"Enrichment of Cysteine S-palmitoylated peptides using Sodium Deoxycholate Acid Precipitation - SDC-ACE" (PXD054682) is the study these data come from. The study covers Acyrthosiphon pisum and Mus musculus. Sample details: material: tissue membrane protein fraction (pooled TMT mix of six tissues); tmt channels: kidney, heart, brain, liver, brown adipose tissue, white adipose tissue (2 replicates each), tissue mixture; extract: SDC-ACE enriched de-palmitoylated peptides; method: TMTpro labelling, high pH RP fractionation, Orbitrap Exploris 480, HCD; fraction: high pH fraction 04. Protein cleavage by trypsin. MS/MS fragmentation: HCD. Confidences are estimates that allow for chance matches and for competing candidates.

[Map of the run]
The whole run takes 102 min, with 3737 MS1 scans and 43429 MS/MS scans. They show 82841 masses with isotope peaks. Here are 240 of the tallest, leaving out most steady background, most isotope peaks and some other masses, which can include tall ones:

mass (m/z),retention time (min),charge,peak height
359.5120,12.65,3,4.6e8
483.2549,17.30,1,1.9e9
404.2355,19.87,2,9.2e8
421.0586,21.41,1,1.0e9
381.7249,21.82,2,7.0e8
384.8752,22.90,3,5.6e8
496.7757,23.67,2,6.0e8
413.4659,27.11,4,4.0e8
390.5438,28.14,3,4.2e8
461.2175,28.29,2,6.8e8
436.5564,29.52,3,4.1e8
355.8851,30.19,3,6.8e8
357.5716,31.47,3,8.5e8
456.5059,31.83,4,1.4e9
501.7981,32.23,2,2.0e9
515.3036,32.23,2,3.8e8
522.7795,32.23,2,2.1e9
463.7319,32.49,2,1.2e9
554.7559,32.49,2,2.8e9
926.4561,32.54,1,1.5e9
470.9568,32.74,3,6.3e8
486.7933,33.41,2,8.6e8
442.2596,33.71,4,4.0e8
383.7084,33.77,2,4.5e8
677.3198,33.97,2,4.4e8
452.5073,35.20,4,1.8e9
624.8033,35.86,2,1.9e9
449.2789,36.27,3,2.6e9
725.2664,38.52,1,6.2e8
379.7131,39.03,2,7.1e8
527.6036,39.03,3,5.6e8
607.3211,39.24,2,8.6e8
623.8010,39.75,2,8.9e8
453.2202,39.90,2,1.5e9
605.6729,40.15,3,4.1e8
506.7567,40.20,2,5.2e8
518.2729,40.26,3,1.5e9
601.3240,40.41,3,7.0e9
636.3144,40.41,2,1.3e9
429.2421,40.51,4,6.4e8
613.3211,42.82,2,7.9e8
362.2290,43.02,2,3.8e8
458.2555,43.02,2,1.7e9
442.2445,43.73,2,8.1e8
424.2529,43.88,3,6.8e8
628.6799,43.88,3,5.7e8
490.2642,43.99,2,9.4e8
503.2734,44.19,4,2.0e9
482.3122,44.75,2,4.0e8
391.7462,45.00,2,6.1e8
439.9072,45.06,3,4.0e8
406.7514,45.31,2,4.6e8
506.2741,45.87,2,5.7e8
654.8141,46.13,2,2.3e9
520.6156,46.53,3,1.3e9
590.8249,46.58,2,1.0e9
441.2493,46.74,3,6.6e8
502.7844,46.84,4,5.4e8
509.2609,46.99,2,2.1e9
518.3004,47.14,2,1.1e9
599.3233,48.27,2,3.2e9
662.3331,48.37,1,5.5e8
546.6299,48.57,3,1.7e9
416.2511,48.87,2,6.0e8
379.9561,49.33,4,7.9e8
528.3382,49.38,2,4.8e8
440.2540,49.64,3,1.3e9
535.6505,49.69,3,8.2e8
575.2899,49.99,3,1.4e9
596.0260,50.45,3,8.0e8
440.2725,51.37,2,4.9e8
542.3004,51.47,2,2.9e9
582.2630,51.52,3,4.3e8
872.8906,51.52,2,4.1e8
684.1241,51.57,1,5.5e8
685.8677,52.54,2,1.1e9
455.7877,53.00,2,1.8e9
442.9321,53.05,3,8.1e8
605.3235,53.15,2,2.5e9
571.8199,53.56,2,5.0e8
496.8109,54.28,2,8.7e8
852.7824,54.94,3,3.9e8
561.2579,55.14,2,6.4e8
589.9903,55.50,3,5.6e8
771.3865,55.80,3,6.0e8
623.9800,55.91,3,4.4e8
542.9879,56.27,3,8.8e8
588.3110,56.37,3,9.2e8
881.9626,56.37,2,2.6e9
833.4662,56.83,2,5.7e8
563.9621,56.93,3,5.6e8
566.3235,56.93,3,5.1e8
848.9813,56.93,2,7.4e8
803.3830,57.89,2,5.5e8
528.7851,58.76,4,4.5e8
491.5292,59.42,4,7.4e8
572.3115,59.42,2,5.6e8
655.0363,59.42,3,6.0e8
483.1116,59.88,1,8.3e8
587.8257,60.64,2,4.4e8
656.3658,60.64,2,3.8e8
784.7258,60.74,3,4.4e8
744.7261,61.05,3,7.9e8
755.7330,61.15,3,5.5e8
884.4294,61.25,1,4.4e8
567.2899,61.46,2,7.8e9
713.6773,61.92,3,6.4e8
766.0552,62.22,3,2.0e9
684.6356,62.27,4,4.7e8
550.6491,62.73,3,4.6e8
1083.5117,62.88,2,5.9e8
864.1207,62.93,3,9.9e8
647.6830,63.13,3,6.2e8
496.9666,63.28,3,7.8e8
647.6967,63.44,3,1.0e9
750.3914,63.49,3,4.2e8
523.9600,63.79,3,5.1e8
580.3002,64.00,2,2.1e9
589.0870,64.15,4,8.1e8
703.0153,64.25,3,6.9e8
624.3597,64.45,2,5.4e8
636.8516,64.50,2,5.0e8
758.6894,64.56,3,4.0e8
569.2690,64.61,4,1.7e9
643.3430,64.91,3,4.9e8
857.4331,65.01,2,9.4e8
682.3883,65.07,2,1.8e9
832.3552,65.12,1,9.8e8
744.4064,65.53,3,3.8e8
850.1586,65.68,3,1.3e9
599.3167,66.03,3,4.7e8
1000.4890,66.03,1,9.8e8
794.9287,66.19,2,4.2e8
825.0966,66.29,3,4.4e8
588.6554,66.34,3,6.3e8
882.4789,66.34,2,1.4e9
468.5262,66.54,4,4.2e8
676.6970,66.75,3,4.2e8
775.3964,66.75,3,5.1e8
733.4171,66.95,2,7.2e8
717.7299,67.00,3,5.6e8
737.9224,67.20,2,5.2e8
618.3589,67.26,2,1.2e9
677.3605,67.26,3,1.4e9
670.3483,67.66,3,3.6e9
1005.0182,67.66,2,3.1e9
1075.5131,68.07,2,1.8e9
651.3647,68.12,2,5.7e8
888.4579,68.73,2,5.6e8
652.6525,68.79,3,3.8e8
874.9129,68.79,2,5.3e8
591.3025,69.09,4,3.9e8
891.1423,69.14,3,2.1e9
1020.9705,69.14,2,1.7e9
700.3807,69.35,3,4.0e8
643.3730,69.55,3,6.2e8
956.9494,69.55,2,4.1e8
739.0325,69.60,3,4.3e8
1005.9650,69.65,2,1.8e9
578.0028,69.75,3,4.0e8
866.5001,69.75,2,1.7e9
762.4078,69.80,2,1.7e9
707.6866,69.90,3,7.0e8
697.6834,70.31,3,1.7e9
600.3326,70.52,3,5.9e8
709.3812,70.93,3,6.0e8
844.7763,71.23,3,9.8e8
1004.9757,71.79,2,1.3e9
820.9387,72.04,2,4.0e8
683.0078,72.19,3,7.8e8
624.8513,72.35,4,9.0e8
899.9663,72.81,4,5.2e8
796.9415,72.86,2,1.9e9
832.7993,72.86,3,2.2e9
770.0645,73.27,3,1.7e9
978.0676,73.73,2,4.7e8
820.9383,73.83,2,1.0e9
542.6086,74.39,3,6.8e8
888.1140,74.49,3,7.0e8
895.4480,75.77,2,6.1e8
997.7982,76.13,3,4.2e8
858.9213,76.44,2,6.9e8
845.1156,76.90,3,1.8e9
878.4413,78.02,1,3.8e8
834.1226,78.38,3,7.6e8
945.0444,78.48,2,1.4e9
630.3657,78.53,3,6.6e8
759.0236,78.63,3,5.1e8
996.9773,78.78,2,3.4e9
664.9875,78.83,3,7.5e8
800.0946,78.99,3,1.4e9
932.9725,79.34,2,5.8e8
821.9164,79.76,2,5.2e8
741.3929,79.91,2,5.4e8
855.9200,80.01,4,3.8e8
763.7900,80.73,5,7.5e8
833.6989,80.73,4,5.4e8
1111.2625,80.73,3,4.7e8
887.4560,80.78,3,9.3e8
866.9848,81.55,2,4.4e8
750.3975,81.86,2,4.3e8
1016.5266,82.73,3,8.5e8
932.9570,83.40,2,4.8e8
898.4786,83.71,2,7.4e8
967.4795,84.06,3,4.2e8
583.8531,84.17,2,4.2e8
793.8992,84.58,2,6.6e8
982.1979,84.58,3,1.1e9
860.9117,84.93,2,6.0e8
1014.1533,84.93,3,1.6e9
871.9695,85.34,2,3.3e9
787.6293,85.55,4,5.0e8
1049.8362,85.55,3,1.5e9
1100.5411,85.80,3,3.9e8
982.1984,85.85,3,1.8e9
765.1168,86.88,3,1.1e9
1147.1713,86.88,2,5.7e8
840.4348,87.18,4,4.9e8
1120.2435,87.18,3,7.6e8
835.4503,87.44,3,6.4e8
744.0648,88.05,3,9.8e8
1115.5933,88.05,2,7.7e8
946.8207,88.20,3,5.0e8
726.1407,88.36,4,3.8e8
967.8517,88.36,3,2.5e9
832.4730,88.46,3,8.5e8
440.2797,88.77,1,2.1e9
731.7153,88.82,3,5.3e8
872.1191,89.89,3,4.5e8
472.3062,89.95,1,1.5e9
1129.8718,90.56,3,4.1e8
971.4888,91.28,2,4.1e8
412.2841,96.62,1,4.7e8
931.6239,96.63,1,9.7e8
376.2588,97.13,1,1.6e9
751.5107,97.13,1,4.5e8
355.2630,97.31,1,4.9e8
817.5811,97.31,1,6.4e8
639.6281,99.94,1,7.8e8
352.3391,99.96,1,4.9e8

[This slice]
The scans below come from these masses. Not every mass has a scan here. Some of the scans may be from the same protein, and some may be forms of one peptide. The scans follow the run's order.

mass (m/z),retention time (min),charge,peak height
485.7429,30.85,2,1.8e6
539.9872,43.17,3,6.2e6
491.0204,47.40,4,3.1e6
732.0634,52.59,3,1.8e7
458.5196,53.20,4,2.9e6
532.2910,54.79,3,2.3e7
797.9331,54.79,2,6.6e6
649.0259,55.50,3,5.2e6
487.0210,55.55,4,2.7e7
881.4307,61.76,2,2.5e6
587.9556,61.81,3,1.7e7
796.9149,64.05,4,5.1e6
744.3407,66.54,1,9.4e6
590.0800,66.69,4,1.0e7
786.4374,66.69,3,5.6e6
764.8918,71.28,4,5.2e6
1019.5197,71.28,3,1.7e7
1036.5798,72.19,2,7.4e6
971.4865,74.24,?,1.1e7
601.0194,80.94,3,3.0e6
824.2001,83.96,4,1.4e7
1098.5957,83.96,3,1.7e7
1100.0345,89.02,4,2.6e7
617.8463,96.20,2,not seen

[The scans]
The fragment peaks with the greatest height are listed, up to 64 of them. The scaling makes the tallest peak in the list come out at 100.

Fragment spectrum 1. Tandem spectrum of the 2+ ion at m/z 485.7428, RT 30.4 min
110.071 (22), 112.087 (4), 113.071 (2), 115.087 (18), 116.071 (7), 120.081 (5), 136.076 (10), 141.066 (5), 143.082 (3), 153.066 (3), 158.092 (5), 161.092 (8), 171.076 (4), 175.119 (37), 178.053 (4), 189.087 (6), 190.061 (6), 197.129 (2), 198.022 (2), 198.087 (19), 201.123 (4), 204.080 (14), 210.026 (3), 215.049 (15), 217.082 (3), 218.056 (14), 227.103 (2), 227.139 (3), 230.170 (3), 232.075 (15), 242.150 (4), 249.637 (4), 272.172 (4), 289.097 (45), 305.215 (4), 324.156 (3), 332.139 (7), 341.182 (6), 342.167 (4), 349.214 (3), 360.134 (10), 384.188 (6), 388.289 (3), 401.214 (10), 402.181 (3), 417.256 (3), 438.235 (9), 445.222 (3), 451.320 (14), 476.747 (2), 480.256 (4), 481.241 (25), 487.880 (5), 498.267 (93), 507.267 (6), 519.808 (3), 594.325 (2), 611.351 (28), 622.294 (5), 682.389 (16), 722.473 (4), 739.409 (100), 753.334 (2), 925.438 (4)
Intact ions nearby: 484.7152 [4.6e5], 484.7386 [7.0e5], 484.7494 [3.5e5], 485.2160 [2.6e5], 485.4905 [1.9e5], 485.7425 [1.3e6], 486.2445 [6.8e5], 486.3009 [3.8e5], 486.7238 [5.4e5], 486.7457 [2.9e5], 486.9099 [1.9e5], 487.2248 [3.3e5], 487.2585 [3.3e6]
Best hit: AC[+57.0215]GALPPER
Certainty: high
Other contenders: nothing close
Peak annotations: Imm-R-NH3 at 112.087, y1-NH3 at 158.092, y1 at 175.119, a2 at 204.080, internal-PE at 227.103, b2 at 232.075, internal-GAL at 242.150, y4²⁺ at 249.637, b3 at 289.097, internal-PPE at 324.156, a4 at 332.139, b4 at 360.134, y3-NH3 at 384.188, y3 at 401.214, internal-C[+57.0215]GAL at 402.181, y4-H2O at 480.256, y4-NH3 at 481.241, y4 at 498.267, y5-NH3 at 594.325, y5 at 611.351, y6 at 682.389, y7 at 739.409

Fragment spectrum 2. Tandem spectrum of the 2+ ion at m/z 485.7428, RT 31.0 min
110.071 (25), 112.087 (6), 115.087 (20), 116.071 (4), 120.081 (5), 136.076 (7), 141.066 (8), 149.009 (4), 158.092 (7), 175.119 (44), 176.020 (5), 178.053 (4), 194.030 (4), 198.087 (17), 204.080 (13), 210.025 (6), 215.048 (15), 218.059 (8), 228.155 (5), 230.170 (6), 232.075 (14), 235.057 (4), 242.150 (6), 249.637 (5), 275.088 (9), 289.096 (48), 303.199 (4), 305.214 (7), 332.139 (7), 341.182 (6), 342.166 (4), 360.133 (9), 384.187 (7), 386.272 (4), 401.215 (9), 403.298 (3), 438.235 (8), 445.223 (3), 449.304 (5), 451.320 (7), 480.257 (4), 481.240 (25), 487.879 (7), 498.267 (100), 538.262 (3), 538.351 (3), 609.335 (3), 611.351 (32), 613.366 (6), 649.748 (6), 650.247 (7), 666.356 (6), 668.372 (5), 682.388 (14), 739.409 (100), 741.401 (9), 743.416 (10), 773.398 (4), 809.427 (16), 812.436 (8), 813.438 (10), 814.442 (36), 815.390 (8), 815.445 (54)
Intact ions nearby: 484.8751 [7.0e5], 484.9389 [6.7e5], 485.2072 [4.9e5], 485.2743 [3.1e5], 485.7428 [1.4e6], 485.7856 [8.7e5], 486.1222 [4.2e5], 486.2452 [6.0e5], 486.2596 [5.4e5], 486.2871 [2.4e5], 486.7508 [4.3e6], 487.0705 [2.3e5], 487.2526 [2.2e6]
Same precursor as scan 1. Shared peaks include scan 1's b4, y1, y3, y4, y4²⁺, y5, y6 and y7.
Best hit: AC[+57.0215]GALPPER
Certainty: high
Other contenders: nothing close
Peak annotations: Imm-R-NH3 at 112.087, y1-NH3 at 158.092, y1 at 175.119, a2 at 204.080, internal-C[+57.0215]G at 218.059, b2 at 232.075, internal-GAL at 242.150, y4²⁺ at 249.637, b3 at 289.096, a4 at 332.139, b4 at 360.133, y3-NH3 at 384.187, y3 at 401.215, y4-H2O at 480.257, y4-NH3 at 481.240, y4 at 498.267, y5 at 611.351, y6 at 682.388, y7 at 739.409

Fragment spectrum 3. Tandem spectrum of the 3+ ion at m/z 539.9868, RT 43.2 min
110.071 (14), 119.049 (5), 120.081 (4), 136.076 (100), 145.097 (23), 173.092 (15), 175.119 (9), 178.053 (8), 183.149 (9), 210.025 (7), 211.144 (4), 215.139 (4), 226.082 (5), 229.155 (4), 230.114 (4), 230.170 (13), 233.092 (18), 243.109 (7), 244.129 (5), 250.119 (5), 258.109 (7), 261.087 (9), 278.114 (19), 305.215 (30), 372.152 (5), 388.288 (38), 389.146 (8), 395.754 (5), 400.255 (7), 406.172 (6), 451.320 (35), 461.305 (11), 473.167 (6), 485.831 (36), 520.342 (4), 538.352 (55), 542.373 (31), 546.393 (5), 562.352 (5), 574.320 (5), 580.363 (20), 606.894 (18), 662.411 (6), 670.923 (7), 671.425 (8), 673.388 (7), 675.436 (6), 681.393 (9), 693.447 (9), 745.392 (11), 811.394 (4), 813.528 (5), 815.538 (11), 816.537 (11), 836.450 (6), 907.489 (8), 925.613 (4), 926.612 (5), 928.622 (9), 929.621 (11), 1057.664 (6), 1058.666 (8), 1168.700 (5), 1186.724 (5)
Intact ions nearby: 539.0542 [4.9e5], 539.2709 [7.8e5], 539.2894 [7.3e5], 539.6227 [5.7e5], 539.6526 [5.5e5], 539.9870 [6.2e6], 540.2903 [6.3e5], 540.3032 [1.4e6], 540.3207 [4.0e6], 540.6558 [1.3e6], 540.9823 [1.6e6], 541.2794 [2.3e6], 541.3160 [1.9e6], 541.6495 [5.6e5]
Best hit: YNQELK[+304.2071]SK[+304.2071]
Certainty: high
Other contenders: nothing close
Peak annotations: Imm-Y at 136.076, internal-QE-CO at 230.114, internal-NQ at 243.109, a2 at 250.119, internal-QE at 258.109, b2-NH3 at 261.087, b2 at 278.114, tag ion at 305.215, internal-NQE at 372.152, b3-NH3 at 389.146, b3 at 406.172, y1 at 451.320, y3²⁺ at 485.831, y2-H2O at 520.342, y2 at 538.352, y4²⁺ at 542.373, internal-LK[+304.2071] at 546.393, y5²⁺ at 606.894, y6-NH3²⁺ at 662.411, y6²⁺ at 670.923, y6²⁺ iso1 at 671.425, internal-ELK[+304.2071] at 675.436

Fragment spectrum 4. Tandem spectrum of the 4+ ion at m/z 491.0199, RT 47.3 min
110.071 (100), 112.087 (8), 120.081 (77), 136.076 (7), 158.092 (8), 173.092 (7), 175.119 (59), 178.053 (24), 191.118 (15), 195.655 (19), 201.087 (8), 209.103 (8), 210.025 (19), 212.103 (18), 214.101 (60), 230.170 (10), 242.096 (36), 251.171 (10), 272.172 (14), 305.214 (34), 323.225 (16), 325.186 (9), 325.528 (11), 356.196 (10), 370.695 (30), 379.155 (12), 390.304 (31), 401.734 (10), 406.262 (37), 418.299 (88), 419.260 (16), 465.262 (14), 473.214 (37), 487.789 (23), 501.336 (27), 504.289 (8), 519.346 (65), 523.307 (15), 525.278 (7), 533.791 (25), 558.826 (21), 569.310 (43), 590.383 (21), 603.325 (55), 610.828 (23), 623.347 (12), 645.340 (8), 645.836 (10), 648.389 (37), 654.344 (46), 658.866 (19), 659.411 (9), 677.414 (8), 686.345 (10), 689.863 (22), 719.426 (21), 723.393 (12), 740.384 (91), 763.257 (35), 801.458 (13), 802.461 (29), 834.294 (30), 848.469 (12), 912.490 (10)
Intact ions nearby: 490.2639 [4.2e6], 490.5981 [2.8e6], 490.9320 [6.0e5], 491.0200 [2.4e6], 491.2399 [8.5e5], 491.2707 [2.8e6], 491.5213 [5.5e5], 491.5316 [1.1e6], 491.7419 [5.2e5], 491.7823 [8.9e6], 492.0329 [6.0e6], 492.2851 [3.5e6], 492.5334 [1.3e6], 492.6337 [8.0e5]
Best hit: [+304.2071]-ITASM[+15.9949]AHNREELLR
Certainty: high
Other contenders: nothing close
Peak annotations: Imm-H at 110.071, Imm-R-NH3 at 112.087, y1-NH3 at 158.092, y1 at 175.119, tag ion at 305.214, y8³⁺ at 356.196, a1 at 390.304, b1 at 418.299, y7²⁺ at 465.262, b2-H2O at 501.336, b2 at 519.346, y8-NH3²⁺ at 525.278, y8²⁺ at 533.791, y9²⁺ at 569.310, b3 at 590.383, y11-CH4SO²⁺ at 654.344, b4-H2O at 659.411, b4 at 677.414, y11²⁺ at 686.345, y7-NH3 at 912.490

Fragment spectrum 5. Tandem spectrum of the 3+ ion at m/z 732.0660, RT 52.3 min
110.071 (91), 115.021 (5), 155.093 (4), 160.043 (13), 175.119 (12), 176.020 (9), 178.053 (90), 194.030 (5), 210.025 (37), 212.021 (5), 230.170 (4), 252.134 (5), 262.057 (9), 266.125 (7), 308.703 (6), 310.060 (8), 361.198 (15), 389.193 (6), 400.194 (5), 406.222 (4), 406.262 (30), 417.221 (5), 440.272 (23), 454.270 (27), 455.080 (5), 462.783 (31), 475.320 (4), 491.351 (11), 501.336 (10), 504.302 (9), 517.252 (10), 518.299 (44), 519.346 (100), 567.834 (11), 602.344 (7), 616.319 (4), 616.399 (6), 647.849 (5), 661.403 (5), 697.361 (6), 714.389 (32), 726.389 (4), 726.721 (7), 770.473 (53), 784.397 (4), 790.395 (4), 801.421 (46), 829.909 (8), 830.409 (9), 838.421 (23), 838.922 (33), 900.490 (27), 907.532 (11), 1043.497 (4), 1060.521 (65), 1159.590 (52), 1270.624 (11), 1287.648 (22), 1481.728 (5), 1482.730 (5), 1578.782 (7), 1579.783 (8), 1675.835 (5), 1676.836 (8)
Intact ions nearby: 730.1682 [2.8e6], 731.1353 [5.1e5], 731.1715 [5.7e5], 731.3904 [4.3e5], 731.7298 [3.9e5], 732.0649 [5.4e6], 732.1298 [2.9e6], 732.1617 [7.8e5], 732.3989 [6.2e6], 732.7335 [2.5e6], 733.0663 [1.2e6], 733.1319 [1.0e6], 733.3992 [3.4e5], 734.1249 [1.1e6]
Best hit: [+304.2071]-TIPPGHQVC[+57.0215]VSPTVNQR
Certainty: high
Other contenders: nothing close
Peak annotations: Imm-H at 110.071, y1 at 175.119, internal-PPG at 252.134, internal-HQ at 266.125, internal-PPGH at 389.193, y3-NH3 at 400.194, b1 at 406.262, y3 at 417.221, b6²⁺ at 454.270, a2 at 491.351, b2-H2O at 501.336, internal-PPGHQ at 517.252, b7²⁺ at 518.299, b2 at 519.346, b8²⁺ at 567.834, internal-PPGHQV at 616.319, b3 at 616.399, b9²⁺ at 647.849, y6-NH3 at 697.361, y6 at 714.389, prec-NH3³⁺ at 726.389, prec-NH3³⁺ iso1 at 726.721, b5 at 770.473, y7-NH3 at 784.397, y7 at 801.421, y15-NH3²⁺ at 829.909, y15-NH3²⁺ iso1 at 830.409, y15²⁺ at 838.421, y15²⁺ iso1 at 838.922, y8 at 900.490, b6 at 907.532, y9-NH3 at 1043.497, y9 at 1060.521, y10 at 1159.590, y11-NH3 at 1270.624, y11 at 1287.648, y13 at 1481.728, y13 iso1 at 1482.730, y14 at 1578.782, y14 iso1 at 1579.783, y15 at 1675.835, y15 iso1 at 1676.836

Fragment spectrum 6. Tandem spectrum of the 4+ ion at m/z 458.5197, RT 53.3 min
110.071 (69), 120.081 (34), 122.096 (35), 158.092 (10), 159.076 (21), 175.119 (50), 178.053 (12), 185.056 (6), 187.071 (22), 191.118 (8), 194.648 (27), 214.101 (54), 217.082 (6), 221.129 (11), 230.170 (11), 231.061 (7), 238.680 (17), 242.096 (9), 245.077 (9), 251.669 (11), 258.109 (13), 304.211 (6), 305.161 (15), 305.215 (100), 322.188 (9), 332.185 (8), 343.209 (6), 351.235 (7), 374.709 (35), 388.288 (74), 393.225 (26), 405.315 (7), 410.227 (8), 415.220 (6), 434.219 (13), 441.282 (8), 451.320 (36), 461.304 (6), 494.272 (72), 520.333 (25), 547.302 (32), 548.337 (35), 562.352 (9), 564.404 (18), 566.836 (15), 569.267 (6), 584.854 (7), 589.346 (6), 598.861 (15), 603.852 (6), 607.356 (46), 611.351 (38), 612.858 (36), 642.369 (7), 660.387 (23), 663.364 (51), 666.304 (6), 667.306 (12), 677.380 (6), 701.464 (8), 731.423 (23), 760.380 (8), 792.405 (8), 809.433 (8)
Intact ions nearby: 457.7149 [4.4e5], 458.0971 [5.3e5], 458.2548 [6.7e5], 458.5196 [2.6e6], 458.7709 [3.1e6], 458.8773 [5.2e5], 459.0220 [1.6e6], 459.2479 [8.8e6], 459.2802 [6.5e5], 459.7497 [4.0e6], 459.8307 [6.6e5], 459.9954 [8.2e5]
Best hit: K[+304.2071]DDEK[+304.2071]LTAFR
Certainty: fairly high
Other contenders: [+304.2071]-KDDEK[+304.2071]LTAFR (very low)
Same sequence; the site is what is uncertain.
Peak annotations for the first candidate: Imm-F at 120.081, y1-NH3 at 158.092, y1 at 175.119, y2-NH3 at 305.161, tag ion at 305.215, y2 at 322.188, b3²⁺ at 332.185, y3 at 393.225, a1 at 405.315, y4 at 494.272, y6²⁺ at 520.333, b2 at 548.337, y7²⁺ at 584.854, y5-H2O at 589.346, b5-H2O²⁺ at 603.852, y5 at 607.356, b5²⁺ at 612.858, y8²⁺ at 642.369, b3 at 663.364, internal-DEK[+304.2071] at 677.380, b4 at 792.405

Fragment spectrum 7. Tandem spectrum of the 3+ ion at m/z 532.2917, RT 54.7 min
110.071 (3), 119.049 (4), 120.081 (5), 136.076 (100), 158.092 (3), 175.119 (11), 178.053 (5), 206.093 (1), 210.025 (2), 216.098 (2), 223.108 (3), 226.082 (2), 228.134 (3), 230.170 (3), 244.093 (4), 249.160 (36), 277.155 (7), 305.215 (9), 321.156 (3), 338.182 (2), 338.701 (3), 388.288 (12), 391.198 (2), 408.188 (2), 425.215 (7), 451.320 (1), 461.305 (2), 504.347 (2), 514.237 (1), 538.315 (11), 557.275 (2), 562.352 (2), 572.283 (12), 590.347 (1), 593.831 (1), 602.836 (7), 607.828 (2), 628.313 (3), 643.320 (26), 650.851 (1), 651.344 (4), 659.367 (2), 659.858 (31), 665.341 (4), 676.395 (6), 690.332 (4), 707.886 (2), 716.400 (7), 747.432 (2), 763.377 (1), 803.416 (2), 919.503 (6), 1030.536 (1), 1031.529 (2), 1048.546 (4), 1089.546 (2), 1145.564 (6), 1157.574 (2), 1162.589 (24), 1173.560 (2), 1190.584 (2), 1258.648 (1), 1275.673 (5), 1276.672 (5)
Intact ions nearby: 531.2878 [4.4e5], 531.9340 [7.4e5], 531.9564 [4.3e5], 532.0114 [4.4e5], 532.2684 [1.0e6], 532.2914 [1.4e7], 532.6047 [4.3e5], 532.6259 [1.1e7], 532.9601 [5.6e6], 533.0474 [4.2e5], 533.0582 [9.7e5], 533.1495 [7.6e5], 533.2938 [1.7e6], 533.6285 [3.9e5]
Best hit: YLNEK[+304.2071]AFSYR
Certainty: high
Other contenders: nothing close
Peak annotations: Imm-F at 120.081, Imm-Y at 136.076, y1-NH3 at 158.092, y1 at 175.119, internal-NE-CO at 216.098, internal-NE-H2O at 226.082, internal-LN at 228.134, internal-NE at 244.093, a2 at 249.160, b2 at 277.155, tag ion at 305.215, y2-NH3 at 321.156, y2 at 338.182, b3 at 391.198, y3-NH3 at 408.188, y3 at 425.215, internal-K[+304.2071]A at 504.347, y6²⁺ at 538.315, internal-EK[+304.2071] at 562.352, y4 at 572.283, y7-H2O²⁺ at 593.831, y7²⁺ at 602.836, y5 at 643.320, y8-H2O²⁺ at 650.851, y8-NH3²⁺ at 651.344, y8²⁺ at 659.858, internal-NEK[+304.2071] at 676.395, y9-NH3²⁺ at 707.886, y9²⁺ at 716.400, internal-NEK[+304.2071]A at 747.432

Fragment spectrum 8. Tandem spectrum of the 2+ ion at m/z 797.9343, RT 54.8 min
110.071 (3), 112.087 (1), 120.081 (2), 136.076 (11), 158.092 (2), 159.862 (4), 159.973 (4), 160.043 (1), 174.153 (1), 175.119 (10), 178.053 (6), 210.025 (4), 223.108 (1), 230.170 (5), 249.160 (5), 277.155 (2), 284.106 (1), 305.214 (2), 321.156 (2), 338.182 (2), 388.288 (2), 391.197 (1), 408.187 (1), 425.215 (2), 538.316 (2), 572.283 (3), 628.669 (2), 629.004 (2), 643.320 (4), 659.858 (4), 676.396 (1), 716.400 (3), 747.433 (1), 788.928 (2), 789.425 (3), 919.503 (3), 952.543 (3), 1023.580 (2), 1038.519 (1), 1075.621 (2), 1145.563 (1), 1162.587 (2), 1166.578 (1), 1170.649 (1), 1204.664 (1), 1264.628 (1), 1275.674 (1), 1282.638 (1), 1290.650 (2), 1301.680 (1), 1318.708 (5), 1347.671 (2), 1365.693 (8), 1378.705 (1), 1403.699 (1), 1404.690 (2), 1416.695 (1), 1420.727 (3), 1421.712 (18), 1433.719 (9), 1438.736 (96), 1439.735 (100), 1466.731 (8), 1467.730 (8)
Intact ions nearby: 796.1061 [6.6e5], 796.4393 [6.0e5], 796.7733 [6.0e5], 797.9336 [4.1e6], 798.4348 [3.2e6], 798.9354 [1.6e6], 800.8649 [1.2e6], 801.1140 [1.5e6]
The same neutral mass as scan 7, at another charge and at about the same time. Recurring here: that scan's y1, y2, y3, y4, y5, y6²⁺, y8²⁺ and y9²⁺.
Best hit: YLNEK[+304.2071]AFSYR
Certainty: high
Other contenders: nothing close
Peak annotations: Imm-R-NH3 at 112.087, Imm-F at 120.081, Imm-Y at 136.076, y1-NH3 at 158.092, y1 at 175.119, a2 at 249.160, b2 at 277.155, tag ion at 305.214, y2-NH3 at 321.156, y2 at 338.182, b3 at 391.197, y3-NH3 at 408.187, y3 at 425.215, y6²⁺ at 538.316, y4 at 572.283, y5 at 643.320, y8²⁺ at 659.858, y9²⁺ at 716.400, prec-H2O²⁺ at 788.928, prec-NH3²⁺ at 789.425, b5 at 952.543, b6 at 1023.580, y6 at 1075.621, b7 at 1170.649, y7 at 1204.664, y8-NH3 at 1301.680, y8 at 1318.708

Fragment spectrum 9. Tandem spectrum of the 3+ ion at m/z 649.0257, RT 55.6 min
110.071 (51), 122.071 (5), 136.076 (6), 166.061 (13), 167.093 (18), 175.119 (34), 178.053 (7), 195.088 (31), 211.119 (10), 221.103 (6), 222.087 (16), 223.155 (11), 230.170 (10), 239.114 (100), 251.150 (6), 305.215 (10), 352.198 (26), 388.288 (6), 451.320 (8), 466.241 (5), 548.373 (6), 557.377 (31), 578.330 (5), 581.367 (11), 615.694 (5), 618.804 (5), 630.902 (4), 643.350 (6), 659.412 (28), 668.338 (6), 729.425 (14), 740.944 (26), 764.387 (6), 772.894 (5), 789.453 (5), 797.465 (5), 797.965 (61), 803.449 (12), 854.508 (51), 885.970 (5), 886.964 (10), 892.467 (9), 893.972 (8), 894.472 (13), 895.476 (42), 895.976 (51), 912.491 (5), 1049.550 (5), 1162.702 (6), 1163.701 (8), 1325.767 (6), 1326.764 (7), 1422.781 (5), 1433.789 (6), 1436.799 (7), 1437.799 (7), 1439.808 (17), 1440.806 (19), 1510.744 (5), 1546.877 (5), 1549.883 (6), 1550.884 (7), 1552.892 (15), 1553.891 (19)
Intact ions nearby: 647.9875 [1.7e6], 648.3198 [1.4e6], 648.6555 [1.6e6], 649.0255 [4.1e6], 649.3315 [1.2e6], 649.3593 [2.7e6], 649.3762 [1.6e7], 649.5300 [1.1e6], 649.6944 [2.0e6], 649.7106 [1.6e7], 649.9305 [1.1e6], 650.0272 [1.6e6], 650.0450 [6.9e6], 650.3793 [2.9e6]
Best hit: [+304.2071]-ITASMAHNREELLR
Certainty: low
Other contenders: nothing close
Peak annotations: Imm-H at 110.071, y1 at 175.119, tag ion at 305.215, prec-NH3³⁺ at 643.350, b4-H2O at 659.412, y13²⁺ at 764.387, b11²⁺ at 772.894, y6-H2O at 797.465, b13²⁺ at 885.970, y7-NH3 at 912.491, y8-NH3 at 1049.550, y13-NH3 at 1510.744

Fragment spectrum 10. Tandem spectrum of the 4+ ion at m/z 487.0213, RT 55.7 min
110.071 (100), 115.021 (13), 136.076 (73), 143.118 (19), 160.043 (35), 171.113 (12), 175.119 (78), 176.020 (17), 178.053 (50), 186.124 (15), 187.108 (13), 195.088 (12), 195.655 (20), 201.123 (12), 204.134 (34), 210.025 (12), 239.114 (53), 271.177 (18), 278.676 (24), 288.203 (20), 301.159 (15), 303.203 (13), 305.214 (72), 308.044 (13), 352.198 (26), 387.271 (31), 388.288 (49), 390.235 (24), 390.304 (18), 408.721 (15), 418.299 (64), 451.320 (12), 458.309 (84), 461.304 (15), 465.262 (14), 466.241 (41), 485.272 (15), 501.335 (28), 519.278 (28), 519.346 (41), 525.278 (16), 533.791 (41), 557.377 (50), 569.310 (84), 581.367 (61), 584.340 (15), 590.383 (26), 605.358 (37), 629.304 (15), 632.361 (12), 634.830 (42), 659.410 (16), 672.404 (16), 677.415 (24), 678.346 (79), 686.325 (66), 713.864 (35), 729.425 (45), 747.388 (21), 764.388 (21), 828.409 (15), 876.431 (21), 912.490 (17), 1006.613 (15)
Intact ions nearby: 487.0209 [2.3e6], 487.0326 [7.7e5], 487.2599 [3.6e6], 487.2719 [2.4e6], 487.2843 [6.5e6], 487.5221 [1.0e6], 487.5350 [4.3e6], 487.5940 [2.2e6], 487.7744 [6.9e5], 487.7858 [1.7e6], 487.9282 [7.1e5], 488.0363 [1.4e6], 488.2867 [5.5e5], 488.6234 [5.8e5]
Against scan 4, the neutral mass is about 15.99 Da lighter. The peaks in common include scan 4's b1, b2, b3, b4, y1, y7²⁺, y8²⁺ and y9²⁺. Moved by the same mass, divided by the ion's charge: scan 4's y11²⁺ to 678.346.
Best hit: [+304.2071]-ITASMAHNREELLR
Certainty: high
Other contenders: nothing close
Peak annotations: Imm-H at 110.071, y1 at 175.119, y2-NH3 at 271.177, y2 at 288.203, tag ion at 305.214, a1 at 390.304, b1 at 418.299, y7²⁺ at 465.262, b2-H2O at 501.335, b2 at 519.346, y8-NH3²⁺ at 525.278, y8²⁺ at 533.791, y9²⁺ at 569.310, b3 at 590.383, y10²⁺ at 634.830, b4-H2O at 659.410, b4 at 677.415, y11²⁺ at 678.346, y12²⁺ at 713.864, y13²⁺ at 764.388, y7-NH3 at 912.490

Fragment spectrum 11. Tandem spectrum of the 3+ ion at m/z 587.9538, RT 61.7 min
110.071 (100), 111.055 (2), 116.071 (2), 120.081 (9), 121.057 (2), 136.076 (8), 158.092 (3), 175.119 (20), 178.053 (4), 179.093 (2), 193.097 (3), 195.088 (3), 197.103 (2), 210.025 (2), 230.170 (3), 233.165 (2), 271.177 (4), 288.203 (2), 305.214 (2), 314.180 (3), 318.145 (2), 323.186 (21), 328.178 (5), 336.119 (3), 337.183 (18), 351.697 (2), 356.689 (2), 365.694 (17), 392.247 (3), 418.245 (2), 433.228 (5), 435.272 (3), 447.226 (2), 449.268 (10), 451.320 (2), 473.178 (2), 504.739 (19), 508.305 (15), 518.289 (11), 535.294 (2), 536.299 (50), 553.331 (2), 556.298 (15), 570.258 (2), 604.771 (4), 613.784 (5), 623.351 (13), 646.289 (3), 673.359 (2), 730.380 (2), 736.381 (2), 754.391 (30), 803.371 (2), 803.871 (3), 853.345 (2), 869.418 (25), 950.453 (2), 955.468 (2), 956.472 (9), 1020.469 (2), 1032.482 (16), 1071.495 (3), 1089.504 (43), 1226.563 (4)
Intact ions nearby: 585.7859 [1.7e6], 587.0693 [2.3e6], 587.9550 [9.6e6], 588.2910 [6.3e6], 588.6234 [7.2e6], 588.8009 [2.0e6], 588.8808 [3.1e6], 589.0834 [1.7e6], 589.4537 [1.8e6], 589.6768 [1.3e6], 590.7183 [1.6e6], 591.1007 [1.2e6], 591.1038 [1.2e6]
Best hit: [+304.2071]-SGSHGYDMSTFIR
Certainty: fairly high
Other contenders: nothing close
Peak annotations: Imm-H at 110.071, Imm-F at 120.081, Imm-Y at 136.076, y1-NH3 at 158.092, y1 at 175.119, internal-HG at 195.088, y2-NH3 at 271.177, y2 at 288.203, tag ion at 305.214, b4-H2O²⁺ at 328.178, internal-GYD at 336.119, b4²⁺ at 337.183, b5-H2O²⁺ at 356.689, b5²⁺ at 365.694, b1 at 392.247, y3-NH3 at 418.245, y3 at 435.272, b6²⁺ at 447.226, b2 at 449.268, internal-HGYD at 473.178, b7²⁺ at 504.739, a3 at 508.305, b3-H2O at 518.289, b3 at 536.299, b8²⁺ at 570.258, b9-H2O²⁺ at 604.771, y5 at 623.351, b4 at 673.359, b5 at 730.380, y6-H2O at 736.381, y6 at 754.391, y7 at 869.418, y8 at 1032.482, y9-H2O at 1071.495, y9 at 1089.504

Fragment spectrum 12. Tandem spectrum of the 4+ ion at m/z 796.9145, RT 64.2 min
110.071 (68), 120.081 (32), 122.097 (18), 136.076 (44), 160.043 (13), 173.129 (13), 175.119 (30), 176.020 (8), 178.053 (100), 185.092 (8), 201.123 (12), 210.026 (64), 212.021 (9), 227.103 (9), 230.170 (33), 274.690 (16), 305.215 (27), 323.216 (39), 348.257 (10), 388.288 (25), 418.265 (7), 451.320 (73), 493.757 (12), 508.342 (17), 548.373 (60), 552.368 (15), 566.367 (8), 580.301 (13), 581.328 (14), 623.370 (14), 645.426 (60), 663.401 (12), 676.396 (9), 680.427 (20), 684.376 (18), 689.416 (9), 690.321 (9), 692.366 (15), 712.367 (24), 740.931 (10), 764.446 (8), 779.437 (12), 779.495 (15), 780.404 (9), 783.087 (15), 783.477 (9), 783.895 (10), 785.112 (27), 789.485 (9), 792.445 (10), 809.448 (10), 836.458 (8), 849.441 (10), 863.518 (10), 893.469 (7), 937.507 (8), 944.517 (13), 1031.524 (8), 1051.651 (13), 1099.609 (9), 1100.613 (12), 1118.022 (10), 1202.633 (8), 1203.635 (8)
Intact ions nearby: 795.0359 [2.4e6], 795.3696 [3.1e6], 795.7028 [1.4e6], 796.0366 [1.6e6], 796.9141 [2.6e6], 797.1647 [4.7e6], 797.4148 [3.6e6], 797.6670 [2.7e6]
Best hit: K[+304.2071]TETVC[+57.0215]TFQDGALVQHQQWDGK[+304.2071]
Certainty: low
Other contenders: [+304.2071]-KTETVC[+57.0215]TFQDGALVQHQQWDGK[+304.2071] (very low)
Same sequence; the site is what is uncertain.
Peak annotations for the first candidate: Imm-H at 110.071, Imm-F at 120.081, tag ion at 305.215, y1 at 451.320, y2 at 508.342, y3 at 623.370, b3 at 663.401, b4 at 764.446, y4 at 809.448, b5 at 863.518, y13²⁺ at 893.469, y5 at 937.507, y7 at 1202.633, y7 iso1 at 1203.635

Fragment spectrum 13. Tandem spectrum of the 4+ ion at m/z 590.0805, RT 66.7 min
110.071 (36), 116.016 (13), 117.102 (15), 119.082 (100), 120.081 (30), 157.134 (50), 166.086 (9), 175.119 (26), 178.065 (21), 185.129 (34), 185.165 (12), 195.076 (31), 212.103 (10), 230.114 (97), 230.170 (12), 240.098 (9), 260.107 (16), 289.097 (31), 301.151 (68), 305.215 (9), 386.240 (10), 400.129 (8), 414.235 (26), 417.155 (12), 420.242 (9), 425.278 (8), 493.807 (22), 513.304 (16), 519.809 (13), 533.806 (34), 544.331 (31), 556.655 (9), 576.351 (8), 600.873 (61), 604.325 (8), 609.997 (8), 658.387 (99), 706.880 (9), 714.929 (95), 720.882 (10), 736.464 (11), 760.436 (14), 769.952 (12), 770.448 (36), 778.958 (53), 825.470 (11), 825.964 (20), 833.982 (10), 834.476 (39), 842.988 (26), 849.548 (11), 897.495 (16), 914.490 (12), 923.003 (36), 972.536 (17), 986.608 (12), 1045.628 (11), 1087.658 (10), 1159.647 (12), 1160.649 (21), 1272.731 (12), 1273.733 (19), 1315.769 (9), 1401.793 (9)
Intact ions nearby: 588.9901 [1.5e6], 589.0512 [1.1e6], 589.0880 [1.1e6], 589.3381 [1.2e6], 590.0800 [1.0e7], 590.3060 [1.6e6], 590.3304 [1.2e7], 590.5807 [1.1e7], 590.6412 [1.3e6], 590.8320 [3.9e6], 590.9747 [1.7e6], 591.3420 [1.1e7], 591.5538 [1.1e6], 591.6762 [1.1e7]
Best hit: TQAIVC[+57.0215]QQLDLTHLK[+304.2071]ER
Certainty: high
Other contenders: nothing close
Peak annotations: Imm-H at 110.071, internal-AI-CO at 157.134, y1 at 175.119, internal-AI at 185.129, b2-H2O at 212.103, b2 at 230.114, internal-VC[+57.0215] at 260.107, internal-C[+57.0215]Q at 289.097, b3 at 301.151, tag ion at 305.215, a4 at 386.240, b4 at 414.235, internal-C[+57.0215]QQ at 417.155, y4²⁺ at 425.278, y5²⁺ at 493.807, b5 at 513.304, y6²⁺ at 544.331, y7²⁺ at 600.873, y8²⁺ at 658.387, y9²⁺ at 714.929, y3 at 736.464, y10-H2O²⁺ at 769.952, y10-NH3²⁺ at 770.448, y10²⁺ at 778.958, y11-H2O²⁺ at 833.982, y11-NH3²⁺ at 834.476, y11²⁺ at 842.988, y4 at 849.548, y12-NH3²⁺ at 914.490, y12²⁺ at 923.003, y13²⁺ at 972.536, y5 at 986.608, y6 at 1087.658, y8 at 1315.769

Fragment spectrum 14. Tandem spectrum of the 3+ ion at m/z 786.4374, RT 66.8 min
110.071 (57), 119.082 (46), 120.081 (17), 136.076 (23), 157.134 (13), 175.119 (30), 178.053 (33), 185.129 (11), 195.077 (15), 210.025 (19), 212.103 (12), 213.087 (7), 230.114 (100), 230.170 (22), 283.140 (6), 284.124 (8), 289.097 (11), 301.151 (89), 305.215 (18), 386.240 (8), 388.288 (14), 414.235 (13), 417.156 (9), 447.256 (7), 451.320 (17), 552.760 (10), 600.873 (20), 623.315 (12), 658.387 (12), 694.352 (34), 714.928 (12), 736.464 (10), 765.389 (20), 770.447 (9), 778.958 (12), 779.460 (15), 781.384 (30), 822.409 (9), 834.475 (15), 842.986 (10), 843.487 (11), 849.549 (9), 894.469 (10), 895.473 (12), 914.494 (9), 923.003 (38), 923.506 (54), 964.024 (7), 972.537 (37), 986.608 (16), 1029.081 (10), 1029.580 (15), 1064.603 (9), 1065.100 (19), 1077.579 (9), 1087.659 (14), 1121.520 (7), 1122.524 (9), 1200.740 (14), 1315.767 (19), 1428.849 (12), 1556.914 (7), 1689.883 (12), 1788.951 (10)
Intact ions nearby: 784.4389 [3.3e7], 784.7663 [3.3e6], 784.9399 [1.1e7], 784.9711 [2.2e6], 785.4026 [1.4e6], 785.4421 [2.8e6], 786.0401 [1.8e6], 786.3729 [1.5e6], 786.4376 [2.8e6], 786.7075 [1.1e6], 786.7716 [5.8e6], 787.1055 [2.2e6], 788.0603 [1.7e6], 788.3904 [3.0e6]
Same neutral mass as scan 13, in a different charge state and at about the same time. Recurring here: scan 13's y7²⁺, y8, y8²⁺, y9²⁺, y10²⁺, y11²⁺, y12²⁺ and y13²⁺.
Best hit: TQAIVC[+57.0215]QQLDLTHLK[+304.2071]ER
Certainty: high
Other contenders: nothing close
Peak annotations: Imm-H at 110.071, internal-AI-CO at 157.134, y1 at 175.119, internal-AI at 185.129, b2-H2O at 212.103, b2-NH3 at 213.087, b2 at 230.114, b3-H2O at 283.140, b3-NH3 at 284.124, internal-C[+57.0215]Q at 289.097, b3 at 301.151, tag ion at 305.215, a4 at 386.240, b4 at 414.235, internal-C[+57.0215]QQ at 417.156, y7²⁺ at 600.873, y8²⁺ at 658.387, y9²⁺ at 714.928, y3 at 736.464, y10-NH3²⁺ at 770.447, y10²⁺ at 778.958, y10²⁺ iso1 at 779.460, y11-NH3²⁺ at 834.475, y11²⁺ at 842.986, y11²⁺ iso1 at 843.487, y4 at 849.549, y12-NH3²⁺ at 914.494, y12²⁺ at 923.003, y12²⁺ iso1 at 923.506, y13-NH3²⁺ at 964.024, y13²⁺ at 972.537, y5 at 986.608, y14²⁺ at 1029.081, y14²⁺ iso1 at 1029.580, y15²⁺ at 1064.603, y15²⁺ iso1 at 1065.100, y6 at 1087.659, y7 at 1200.740, y8 at 1315.767, y9 at 1428.849, y10 at 1556.914

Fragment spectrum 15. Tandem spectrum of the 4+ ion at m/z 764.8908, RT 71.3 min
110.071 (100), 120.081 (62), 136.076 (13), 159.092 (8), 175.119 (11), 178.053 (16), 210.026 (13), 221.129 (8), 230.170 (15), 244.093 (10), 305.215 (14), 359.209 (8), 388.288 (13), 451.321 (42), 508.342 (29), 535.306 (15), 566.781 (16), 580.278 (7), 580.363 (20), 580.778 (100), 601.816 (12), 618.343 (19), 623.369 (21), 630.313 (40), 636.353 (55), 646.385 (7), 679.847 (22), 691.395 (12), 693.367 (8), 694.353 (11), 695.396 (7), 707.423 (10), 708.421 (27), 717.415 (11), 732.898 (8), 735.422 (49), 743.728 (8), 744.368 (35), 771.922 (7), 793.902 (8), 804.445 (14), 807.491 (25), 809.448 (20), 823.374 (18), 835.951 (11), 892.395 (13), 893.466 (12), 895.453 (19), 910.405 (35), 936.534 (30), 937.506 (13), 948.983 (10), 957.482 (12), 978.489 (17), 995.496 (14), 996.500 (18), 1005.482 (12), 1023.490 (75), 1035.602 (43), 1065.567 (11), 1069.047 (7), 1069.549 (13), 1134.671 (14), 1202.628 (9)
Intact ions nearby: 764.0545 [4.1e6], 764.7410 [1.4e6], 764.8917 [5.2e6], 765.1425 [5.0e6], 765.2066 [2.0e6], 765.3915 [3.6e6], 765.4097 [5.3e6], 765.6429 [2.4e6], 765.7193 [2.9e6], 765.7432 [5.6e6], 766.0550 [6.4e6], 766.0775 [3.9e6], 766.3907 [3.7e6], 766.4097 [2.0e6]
Best hit: [+304.2071]-TETVC[+57.0215]TFQDGALVQHQQWDGK[+304.2071]
Certainty: high
Other contenders: nothing close
Peak annotations: Imm-H at 110.071, Imm-F at 120.081, Imm-W at 159.092, internal-QD at 244.093, tag ion at 305.215, y1 at 451.321, y2 at 508.342, b2 at 535.306, y7²⁺ at 601.816, b3-H2O at 618.343, y3 at 623.369, b3 at 636.353, a4 at 707.423, b4-H2O at 717.415, b4 at 735.422, y10²⁺ at 771.922, y4 at 809.448, y12²⁺ at 835.951, y13²⁺ at 893.466, b5 at 895.453, y5 at 937.506, y14-NH3²⁺ at 948.983, b6-H2O at 978.489, b6 at 996.500, y6 at 1065.567, y7 at 1202.628
Probable second peptide in the scan: [+304.2071]-GC[+57.0215]WDSIHVVEVQEK[+304.2071] [z=3] - y2 at 580.363, y3 at 708.421, y4 at 807.491, b4 at 823.374, b5 at 910.405, y5 at 936.534, b6 at 1023.490, y6 at 1035.602, y7 at 1134.671

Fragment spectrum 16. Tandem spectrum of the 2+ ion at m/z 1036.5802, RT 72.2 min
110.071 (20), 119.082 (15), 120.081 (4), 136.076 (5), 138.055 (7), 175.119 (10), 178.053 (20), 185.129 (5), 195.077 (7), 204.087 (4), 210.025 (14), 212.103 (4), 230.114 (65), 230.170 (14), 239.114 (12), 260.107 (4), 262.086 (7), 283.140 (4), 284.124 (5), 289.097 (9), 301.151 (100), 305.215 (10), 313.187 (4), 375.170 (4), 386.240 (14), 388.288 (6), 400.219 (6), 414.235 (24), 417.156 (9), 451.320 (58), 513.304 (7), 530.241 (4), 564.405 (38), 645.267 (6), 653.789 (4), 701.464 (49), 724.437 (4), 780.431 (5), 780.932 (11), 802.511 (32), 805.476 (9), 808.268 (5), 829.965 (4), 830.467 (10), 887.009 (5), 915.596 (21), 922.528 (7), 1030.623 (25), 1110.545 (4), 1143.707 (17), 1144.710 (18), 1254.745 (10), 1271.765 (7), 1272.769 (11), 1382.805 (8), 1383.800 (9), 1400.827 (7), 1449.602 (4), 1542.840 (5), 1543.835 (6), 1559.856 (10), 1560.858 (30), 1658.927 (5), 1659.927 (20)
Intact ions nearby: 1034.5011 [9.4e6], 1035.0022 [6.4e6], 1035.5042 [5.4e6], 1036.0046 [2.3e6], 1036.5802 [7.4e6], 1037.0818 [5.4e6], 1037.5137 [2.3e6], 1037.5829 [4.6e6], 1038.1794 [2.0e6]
Compared with scan 14, this peptide measures about 285.14 Da lighter. Recurring here: that scan's b2, b3 and b4. Shifted by that mass: scan 14's y3 to 451.320 (y1 here), y4 to 564.405 (y2 here), y5 to 701.464 (y3 here), y6 to 802.511 (y4 here), y7 to 915.596 (y5 here).
Best hit: TQAIVC[+57.0215]QQLDLTHLK[+304.2071]
Certainty: high
Other contenders: nothing close
Peak annotations: Imm-H at 110.071, internal-AI at 185.129, b2-H2O at 212.103, b2 at 230.114, internal-TH at 239.114, internal-VC[+57.0215] at 260.107, b3-H2O at 283.140, b3-NH3 at 284.124, internal-C[+57.0215]Q at 289.097, b3 at 301.151, tag ion at 305.215, internal-QAI at 313.187, a4 at 386.240, b4 at 414.235, internal-C[+57.0215]QQ at 417.156, y1 at 451.320, b5 at 513.304, internal-C[+57.0215]QQL at 530.241, y2 at 564.405, y3 at 701.464, y10²⁺ at 780.431, y4 at 802.511, y11²⁺ at 829.965, y5 at 915.596, y6 at 1030.623, y7 at 1143.707, y7 iso1 at 1144.710, y8-NH3 at 1254.745, y8 at 1271.765, y9-NH3 at 1382.805, y9-NH3 iso1 at 1383.800, y10-NH3 at 1542.840, y10-NH3 iso1 at 1543.835, y10 at 1559.856, y11 at 1658.927

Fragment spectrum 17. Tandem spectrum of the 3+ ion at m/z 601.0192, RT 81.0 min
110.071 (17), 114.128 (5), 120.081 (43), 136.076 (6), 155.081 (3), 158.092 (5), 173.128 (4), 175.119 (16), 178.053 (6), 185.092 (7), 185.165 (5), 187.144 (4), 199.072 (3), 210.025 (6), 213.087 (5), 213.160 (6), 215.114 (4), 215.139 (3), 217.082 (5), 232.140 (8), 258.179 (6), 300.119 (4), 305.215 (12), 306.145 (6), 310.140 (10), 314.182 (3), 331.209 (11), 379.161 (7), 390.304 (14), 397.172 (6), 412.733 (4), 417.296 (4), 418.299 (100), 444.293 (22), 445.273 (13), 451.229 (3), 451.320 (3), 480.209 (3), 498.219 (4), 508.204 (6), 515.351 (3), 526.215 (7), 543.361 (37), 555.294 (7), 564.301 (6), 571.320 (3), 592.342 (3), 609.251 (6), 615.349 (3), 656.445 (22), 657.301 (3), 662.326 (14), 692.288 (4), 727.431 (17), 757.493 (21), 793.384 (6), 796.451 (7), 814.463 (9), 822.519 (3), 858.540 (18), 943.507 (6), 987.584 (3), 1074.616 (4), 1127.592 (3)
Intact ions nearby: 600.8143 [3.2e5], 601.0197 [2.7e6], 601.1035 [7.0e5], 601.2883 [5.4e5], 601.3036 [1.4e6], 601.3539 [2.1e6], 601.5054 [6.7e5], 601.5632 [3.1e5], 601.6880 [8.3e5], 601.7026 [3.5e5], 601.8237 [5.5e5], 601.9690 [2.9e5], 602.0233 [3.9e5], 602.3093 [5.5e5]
Best hit: [+304.2071]-IPPDSETTLVLVGR
Certainty: high
Other contenders: nothing close
Peak annotations: y1-NH3 at 158.092, y1 at 175.119, internal-PD-CO at 185.092, internal-LV-CO at 185.165, internal-TL-CO at 187.144, internal-SE-H2O at 199.072, internal-PD at 213.087, internal-LV at 213.160, y2-NH3 at 215.114, internal-TL at 215.139, internal-SE at 217.082, y2 at 232.140, internal-PDS at 300.119, tag ion at 305.215, internal-PPD at 310.140, y3-NH3 at 314.182, y3 at 331.209, a1 at 390.304, internal-PPDS at 397.172, b1 at 418.299, y4 at 444.293, b2 at 515.351, internal-PPDSE at 526.215, y5 at 543.361, y6 at 656.445, b4 at 727.431, y7 at 757.493, b5-H2O at 796.451, b5 at 814.463, y8 at 858.540, b6 at 943.507, y9 at 987.584, y10 at 1074.616, b8-H2O at 1127.592

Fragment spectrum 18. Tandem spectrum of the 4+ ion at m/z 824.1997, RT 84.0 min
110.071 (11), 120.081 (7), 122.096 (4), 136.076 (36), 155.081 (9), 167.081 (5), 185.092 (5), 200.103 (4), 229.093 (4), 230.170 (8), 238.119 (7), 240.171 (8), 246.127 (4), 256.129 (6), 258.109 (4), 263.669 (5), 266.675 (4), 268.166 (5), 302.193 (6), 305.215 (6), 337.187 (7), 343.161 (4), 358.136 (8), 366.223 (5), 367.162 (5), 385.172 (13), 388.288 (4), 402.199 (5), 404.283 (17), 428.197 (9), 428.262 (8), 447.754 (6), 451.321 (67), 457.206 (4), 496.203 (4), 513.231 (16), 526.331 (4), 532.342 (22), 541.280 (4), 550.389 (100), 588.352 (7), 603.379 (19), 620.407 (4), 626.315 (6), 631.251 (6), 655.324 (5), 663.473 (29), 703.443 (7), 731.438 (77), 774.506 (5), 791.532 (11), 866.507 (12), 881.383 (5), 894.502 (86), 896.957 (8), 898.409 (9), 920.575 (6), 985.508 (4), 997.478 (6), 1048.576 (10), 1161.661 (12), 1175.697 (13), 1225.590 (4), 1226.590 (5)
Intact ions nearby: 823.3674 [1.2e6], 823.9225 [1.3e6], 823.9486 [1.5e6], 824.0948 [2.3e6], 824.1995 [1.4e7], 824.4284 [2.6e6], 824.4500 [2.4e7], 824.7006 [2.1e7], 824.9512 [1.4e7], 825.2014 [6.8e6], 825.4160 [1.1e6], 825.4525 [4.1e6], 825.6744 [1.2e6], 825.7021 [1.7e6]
Best hit: [+304.2071]-VQAQYPGIC[+57.0215]INNEVVEPSAEQIVK[+304.2071]
Certainty: high
Other contenders: nothing close
Peak annotations: Imm-Y at 136.076, internal-PG at 155.081, internal-PS-H2O at 167.081, internal-PS at 185.092, internal-QA at 200.103, internal-NN at 229.093, internal-PSA-H2O at 238.119, internal-PSA at 256.129, internal-EQ at 258.109, internal-PGI at 268.166, tag ion at 305.215, internal-NEV at 343.161, internal-NNE at 358.136, internal-EPSA at 385.172, b1 at 404.283, internal-PGIC[+57.0215] at 428.197, y1 at 451.321, internal-NNEV at 457.206, internal-PSAEQ at 513.231, b2 at 532.342, internal-PGIC[+57.0215]I at 541.280, y2 at 550.389, y8²⁺ at 588.352, b3 at 603.379, internal-PSAEQI at 626.315, internal-PGIC[+57.0215]IN at 655.324, y3 at 663.473, a4 at 703.443, b4 at 731.438, y4-NH3 at 774.506, y4 at 791.532, a5 at 866.507, b5 at 894.502, y5 at 920.575, b7 at 1048.576, b8 at 1161.661, y8 at 1175.697

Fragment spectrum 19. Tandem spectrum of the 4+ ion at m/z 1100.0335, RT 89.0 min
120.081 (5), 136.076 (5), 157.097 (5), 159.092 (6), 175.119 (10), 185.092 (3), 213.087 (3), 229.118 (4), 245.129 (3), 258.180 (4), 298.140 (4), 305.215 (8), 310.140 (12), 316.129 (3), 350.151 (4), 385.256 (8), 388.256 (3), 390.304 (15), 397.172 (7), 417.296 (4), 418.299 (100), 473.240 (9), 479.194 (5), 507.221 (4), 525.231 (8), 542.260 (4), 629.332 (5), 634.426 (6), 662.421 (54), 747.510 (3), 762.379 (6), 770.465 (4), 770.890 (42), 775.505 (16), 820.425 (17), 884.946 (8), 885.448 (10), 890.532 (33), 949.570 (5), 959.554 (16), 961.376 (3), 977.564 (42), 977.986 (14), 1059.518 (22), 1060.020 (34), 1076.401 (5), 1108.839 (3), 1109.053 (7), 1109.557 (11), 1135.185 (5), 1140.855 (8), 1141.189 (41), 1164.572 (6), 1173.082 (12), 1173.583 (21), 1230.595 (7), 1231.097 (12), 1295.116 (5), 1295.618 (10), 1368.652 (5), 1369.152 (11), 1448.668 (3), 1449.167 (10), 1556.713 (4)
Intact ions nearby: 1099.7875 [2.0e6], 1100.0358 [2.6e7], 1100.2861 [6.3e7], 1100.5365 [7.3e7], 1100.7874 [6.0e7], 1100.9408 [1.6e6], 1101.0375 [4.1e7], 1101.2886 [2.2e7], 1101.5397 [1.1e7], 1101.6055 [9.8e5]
Best hit: [+304.2071]-LPFLDSPPDSQC[+57.0215]FEDQVYWEVPGEQETETQRPLR
Certainty: high
Other contenders: nothing close
Peak annotations: Imm-F at 120.081, Imm-Y at 136.076, internal-SP-CO at 157.097, Imm-W at 159.092, y1 at 175.119, internal-SP at 185.092, internal-PD at 213.087, internal-LD at 229.118, internal-PF at 245.129, tag ion at 305.215, internal-PPD at 310.140, internal-WE at 316.129, internal-YW at 350.151, y3 at 385.256, a1 at 390.304, internal-DSPP at 397.172, b1 at 418.299, internal-PFLD at 473.240, internal-YWE at 479.194, internal-PPDSQ at 525.231, y10²⁺ at 629.332, a3 at 634.426, b3 at 662.421, a4 at 747.510, y13-NH3²⁺ at 762.379, y6 at 770.465, y13²⁺ at 770.890, b4 at 775.505, y14²⁺ at 820.425, y15²⁺ at 884.946, y15²⁺ iso1 at 885.448, b5 at 890.532, a6 at 949.570, b6-H2O at 959.554, b6 at 977.564, y16²⁺ at 977.986, y17²⁺ at 1059.518, y17²⁺ iso1 at 1060.020, y18²⁺ at 1109.053, y18²⁺ iso1 at 1109.557, y28³⁺ at 1140.855, y19-NH3²⁺ at 1164.572, y19²⁺ at 1173.082, y19²⁺ iso1 at 1173.583, y20²⁺ at 1230.595, y20²⁺ iso1 at 1231.097, y21²⁺ at 1295.116, y21²⁺ iso1 at 1295.618, y22²⁺ at 1368.652, y22²⁺ iso1 at 1369.152, y23²⁺ at 1448.668, y23²⁺ iso1 at 1449.167

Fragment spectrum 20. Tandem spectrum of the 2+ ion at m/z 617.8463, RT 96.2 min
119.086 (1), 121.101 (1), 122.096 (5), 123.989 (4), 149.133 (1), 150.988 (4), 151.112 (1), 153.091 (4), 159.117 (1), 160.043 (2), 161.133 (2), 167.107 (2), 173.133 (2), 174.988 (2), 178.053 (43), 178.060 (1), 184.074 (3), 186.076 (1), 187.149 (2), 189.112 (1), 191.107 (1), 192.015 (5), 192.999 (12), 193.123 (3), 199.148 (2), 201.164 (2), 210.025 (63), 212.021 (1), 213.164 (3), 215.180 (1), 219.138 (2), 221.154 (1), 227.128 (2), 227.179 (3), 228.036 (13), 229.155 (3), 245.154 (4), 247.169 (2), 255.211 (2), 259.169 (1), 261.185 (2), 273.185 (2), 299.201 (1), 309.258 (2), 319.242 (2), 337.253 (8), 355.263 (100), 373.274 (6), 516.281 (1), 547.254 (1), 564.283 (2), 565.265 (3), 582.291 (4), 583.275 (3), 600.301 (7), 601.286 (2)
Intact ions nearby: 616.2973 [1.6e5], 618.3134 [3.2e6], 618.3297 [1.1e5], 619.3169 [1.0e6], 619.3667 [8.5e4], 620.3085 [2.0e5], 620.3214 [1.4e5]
Best hit: none found

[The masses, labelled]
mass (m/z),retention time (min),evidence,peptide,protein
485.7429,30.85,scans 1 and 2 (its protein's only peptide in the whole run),AC[+57.0215]GALPPER,Slc12a9 (rests on one peptide)
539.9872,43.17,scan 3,YNQELK[+304.2071]SK[+304.2071],Mpc2
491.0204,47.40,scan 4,[+304.2071]-ITASM[+15.9949]AHNREELLR,Slc4a1
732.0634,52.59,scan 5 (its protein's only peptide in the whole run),[+304.2071]-TIPPGHQVC[+57.0215]VSPTVNQR,Cyp51a1 (rests on one peptide)
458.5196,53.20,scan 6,K[+304.2071]DDEK[+304.2071]LTAFR (site uncertain),Ndufb1
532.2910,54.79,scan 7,YLNEK[+304.2071]AFSYR,Snap91
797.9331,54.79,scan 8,YLNEK[+304.2071]AFSYR,Snap91
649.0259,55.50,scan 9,[+304.2071]-ITASMAHNREELLR (uncertain),"Slc4a1, if the peptide is right"
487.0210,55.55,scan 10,[+304.2071]-ITASMAHNREELLR,Slc4a1
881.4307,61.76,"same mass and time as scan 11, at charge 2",[+304.2071]-SGSHGYDMSTFIR,Snap91
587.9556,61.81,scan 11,[+304.2071]-SGSHGYDMSTFIR,Snap91
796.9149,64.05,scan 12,K[+304.2071]TETVC[+57.0215]TFQDGALVQHQQWDGK[+304.2071] (site uncertain),Fabp5
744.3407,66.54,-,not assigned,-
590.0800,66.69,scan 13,TQAIVC[+57.0215]QQLDLTHLK[+304.2071]ER,Abce1
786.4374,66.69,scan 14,TQAIVC[+57.0215]QQLDLTHLK[+304.2071]ER,Abce1
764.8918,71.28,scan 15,[+304.2071]-TETVC[+57.0215]TFQDGALVQHQQWDGK[+304.2071],Fabp5
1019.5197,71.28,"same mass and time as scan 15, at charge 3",[+304.2071]-TETVC[+57.0215]TFQDGALVQHQQWDGK[+304.2071],Fabp5
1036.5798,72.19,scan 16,TQAIVC[+57.0215]QQLDLTHLK[+304.2071],Abce1
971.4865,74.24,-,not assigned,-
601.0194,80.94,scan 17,[+304.2071]-IPPDSETTLVLVGR,Slc4a1
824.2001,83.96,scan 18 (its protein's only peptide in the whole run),[+304.2071]-VQAQYPGIC[+57.0215]INNEVVEPSAEQIVK[+304.2071],Hnmt (rests on one peptide)
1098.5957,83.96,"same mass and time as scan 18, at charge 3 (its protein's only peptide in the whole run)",[+304.2071]-VQAQYPGIC[+57.0215]INNEVVEPSAEQIVK[+304.2071],Hnmt (rests on one peptide)
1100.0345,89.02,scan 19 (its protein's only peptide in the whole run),[+304.2071]-LPFLDSPPDSQC[+57.0215]FEDQVYWEVPGEQETETQRPLR,Rhbg (rests on one peptide)
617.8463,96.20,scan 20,not assigned,-

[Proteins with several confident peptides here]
- Scans 4, 10 and 17: 2 peptides of Band 3 anion transport protein (Slc4a1, P04919). These scans cover residues 233-246 and 309-322 of its 929 residues. Scan 9 may belong here too.
- Scans 7, 8 and 11: 2 peptides of Clathrin coat assembly protein AP180 (Snap91, Q61548). These scans cover residues 113-125 and 130-139 of its 901 residues.
- Scans 12 and 15: 2 peptides of Fatty acid-binding protein 5 (Fabp5, Q05816). These scans cover residues 82-103 of its 135 residues.
- Scans 13, 14 and 16: 2 peptides of ATP-binding cassette sub-family E member 1 (Abce1, P61222). These scans cover residues 196-212 of its 599 residues.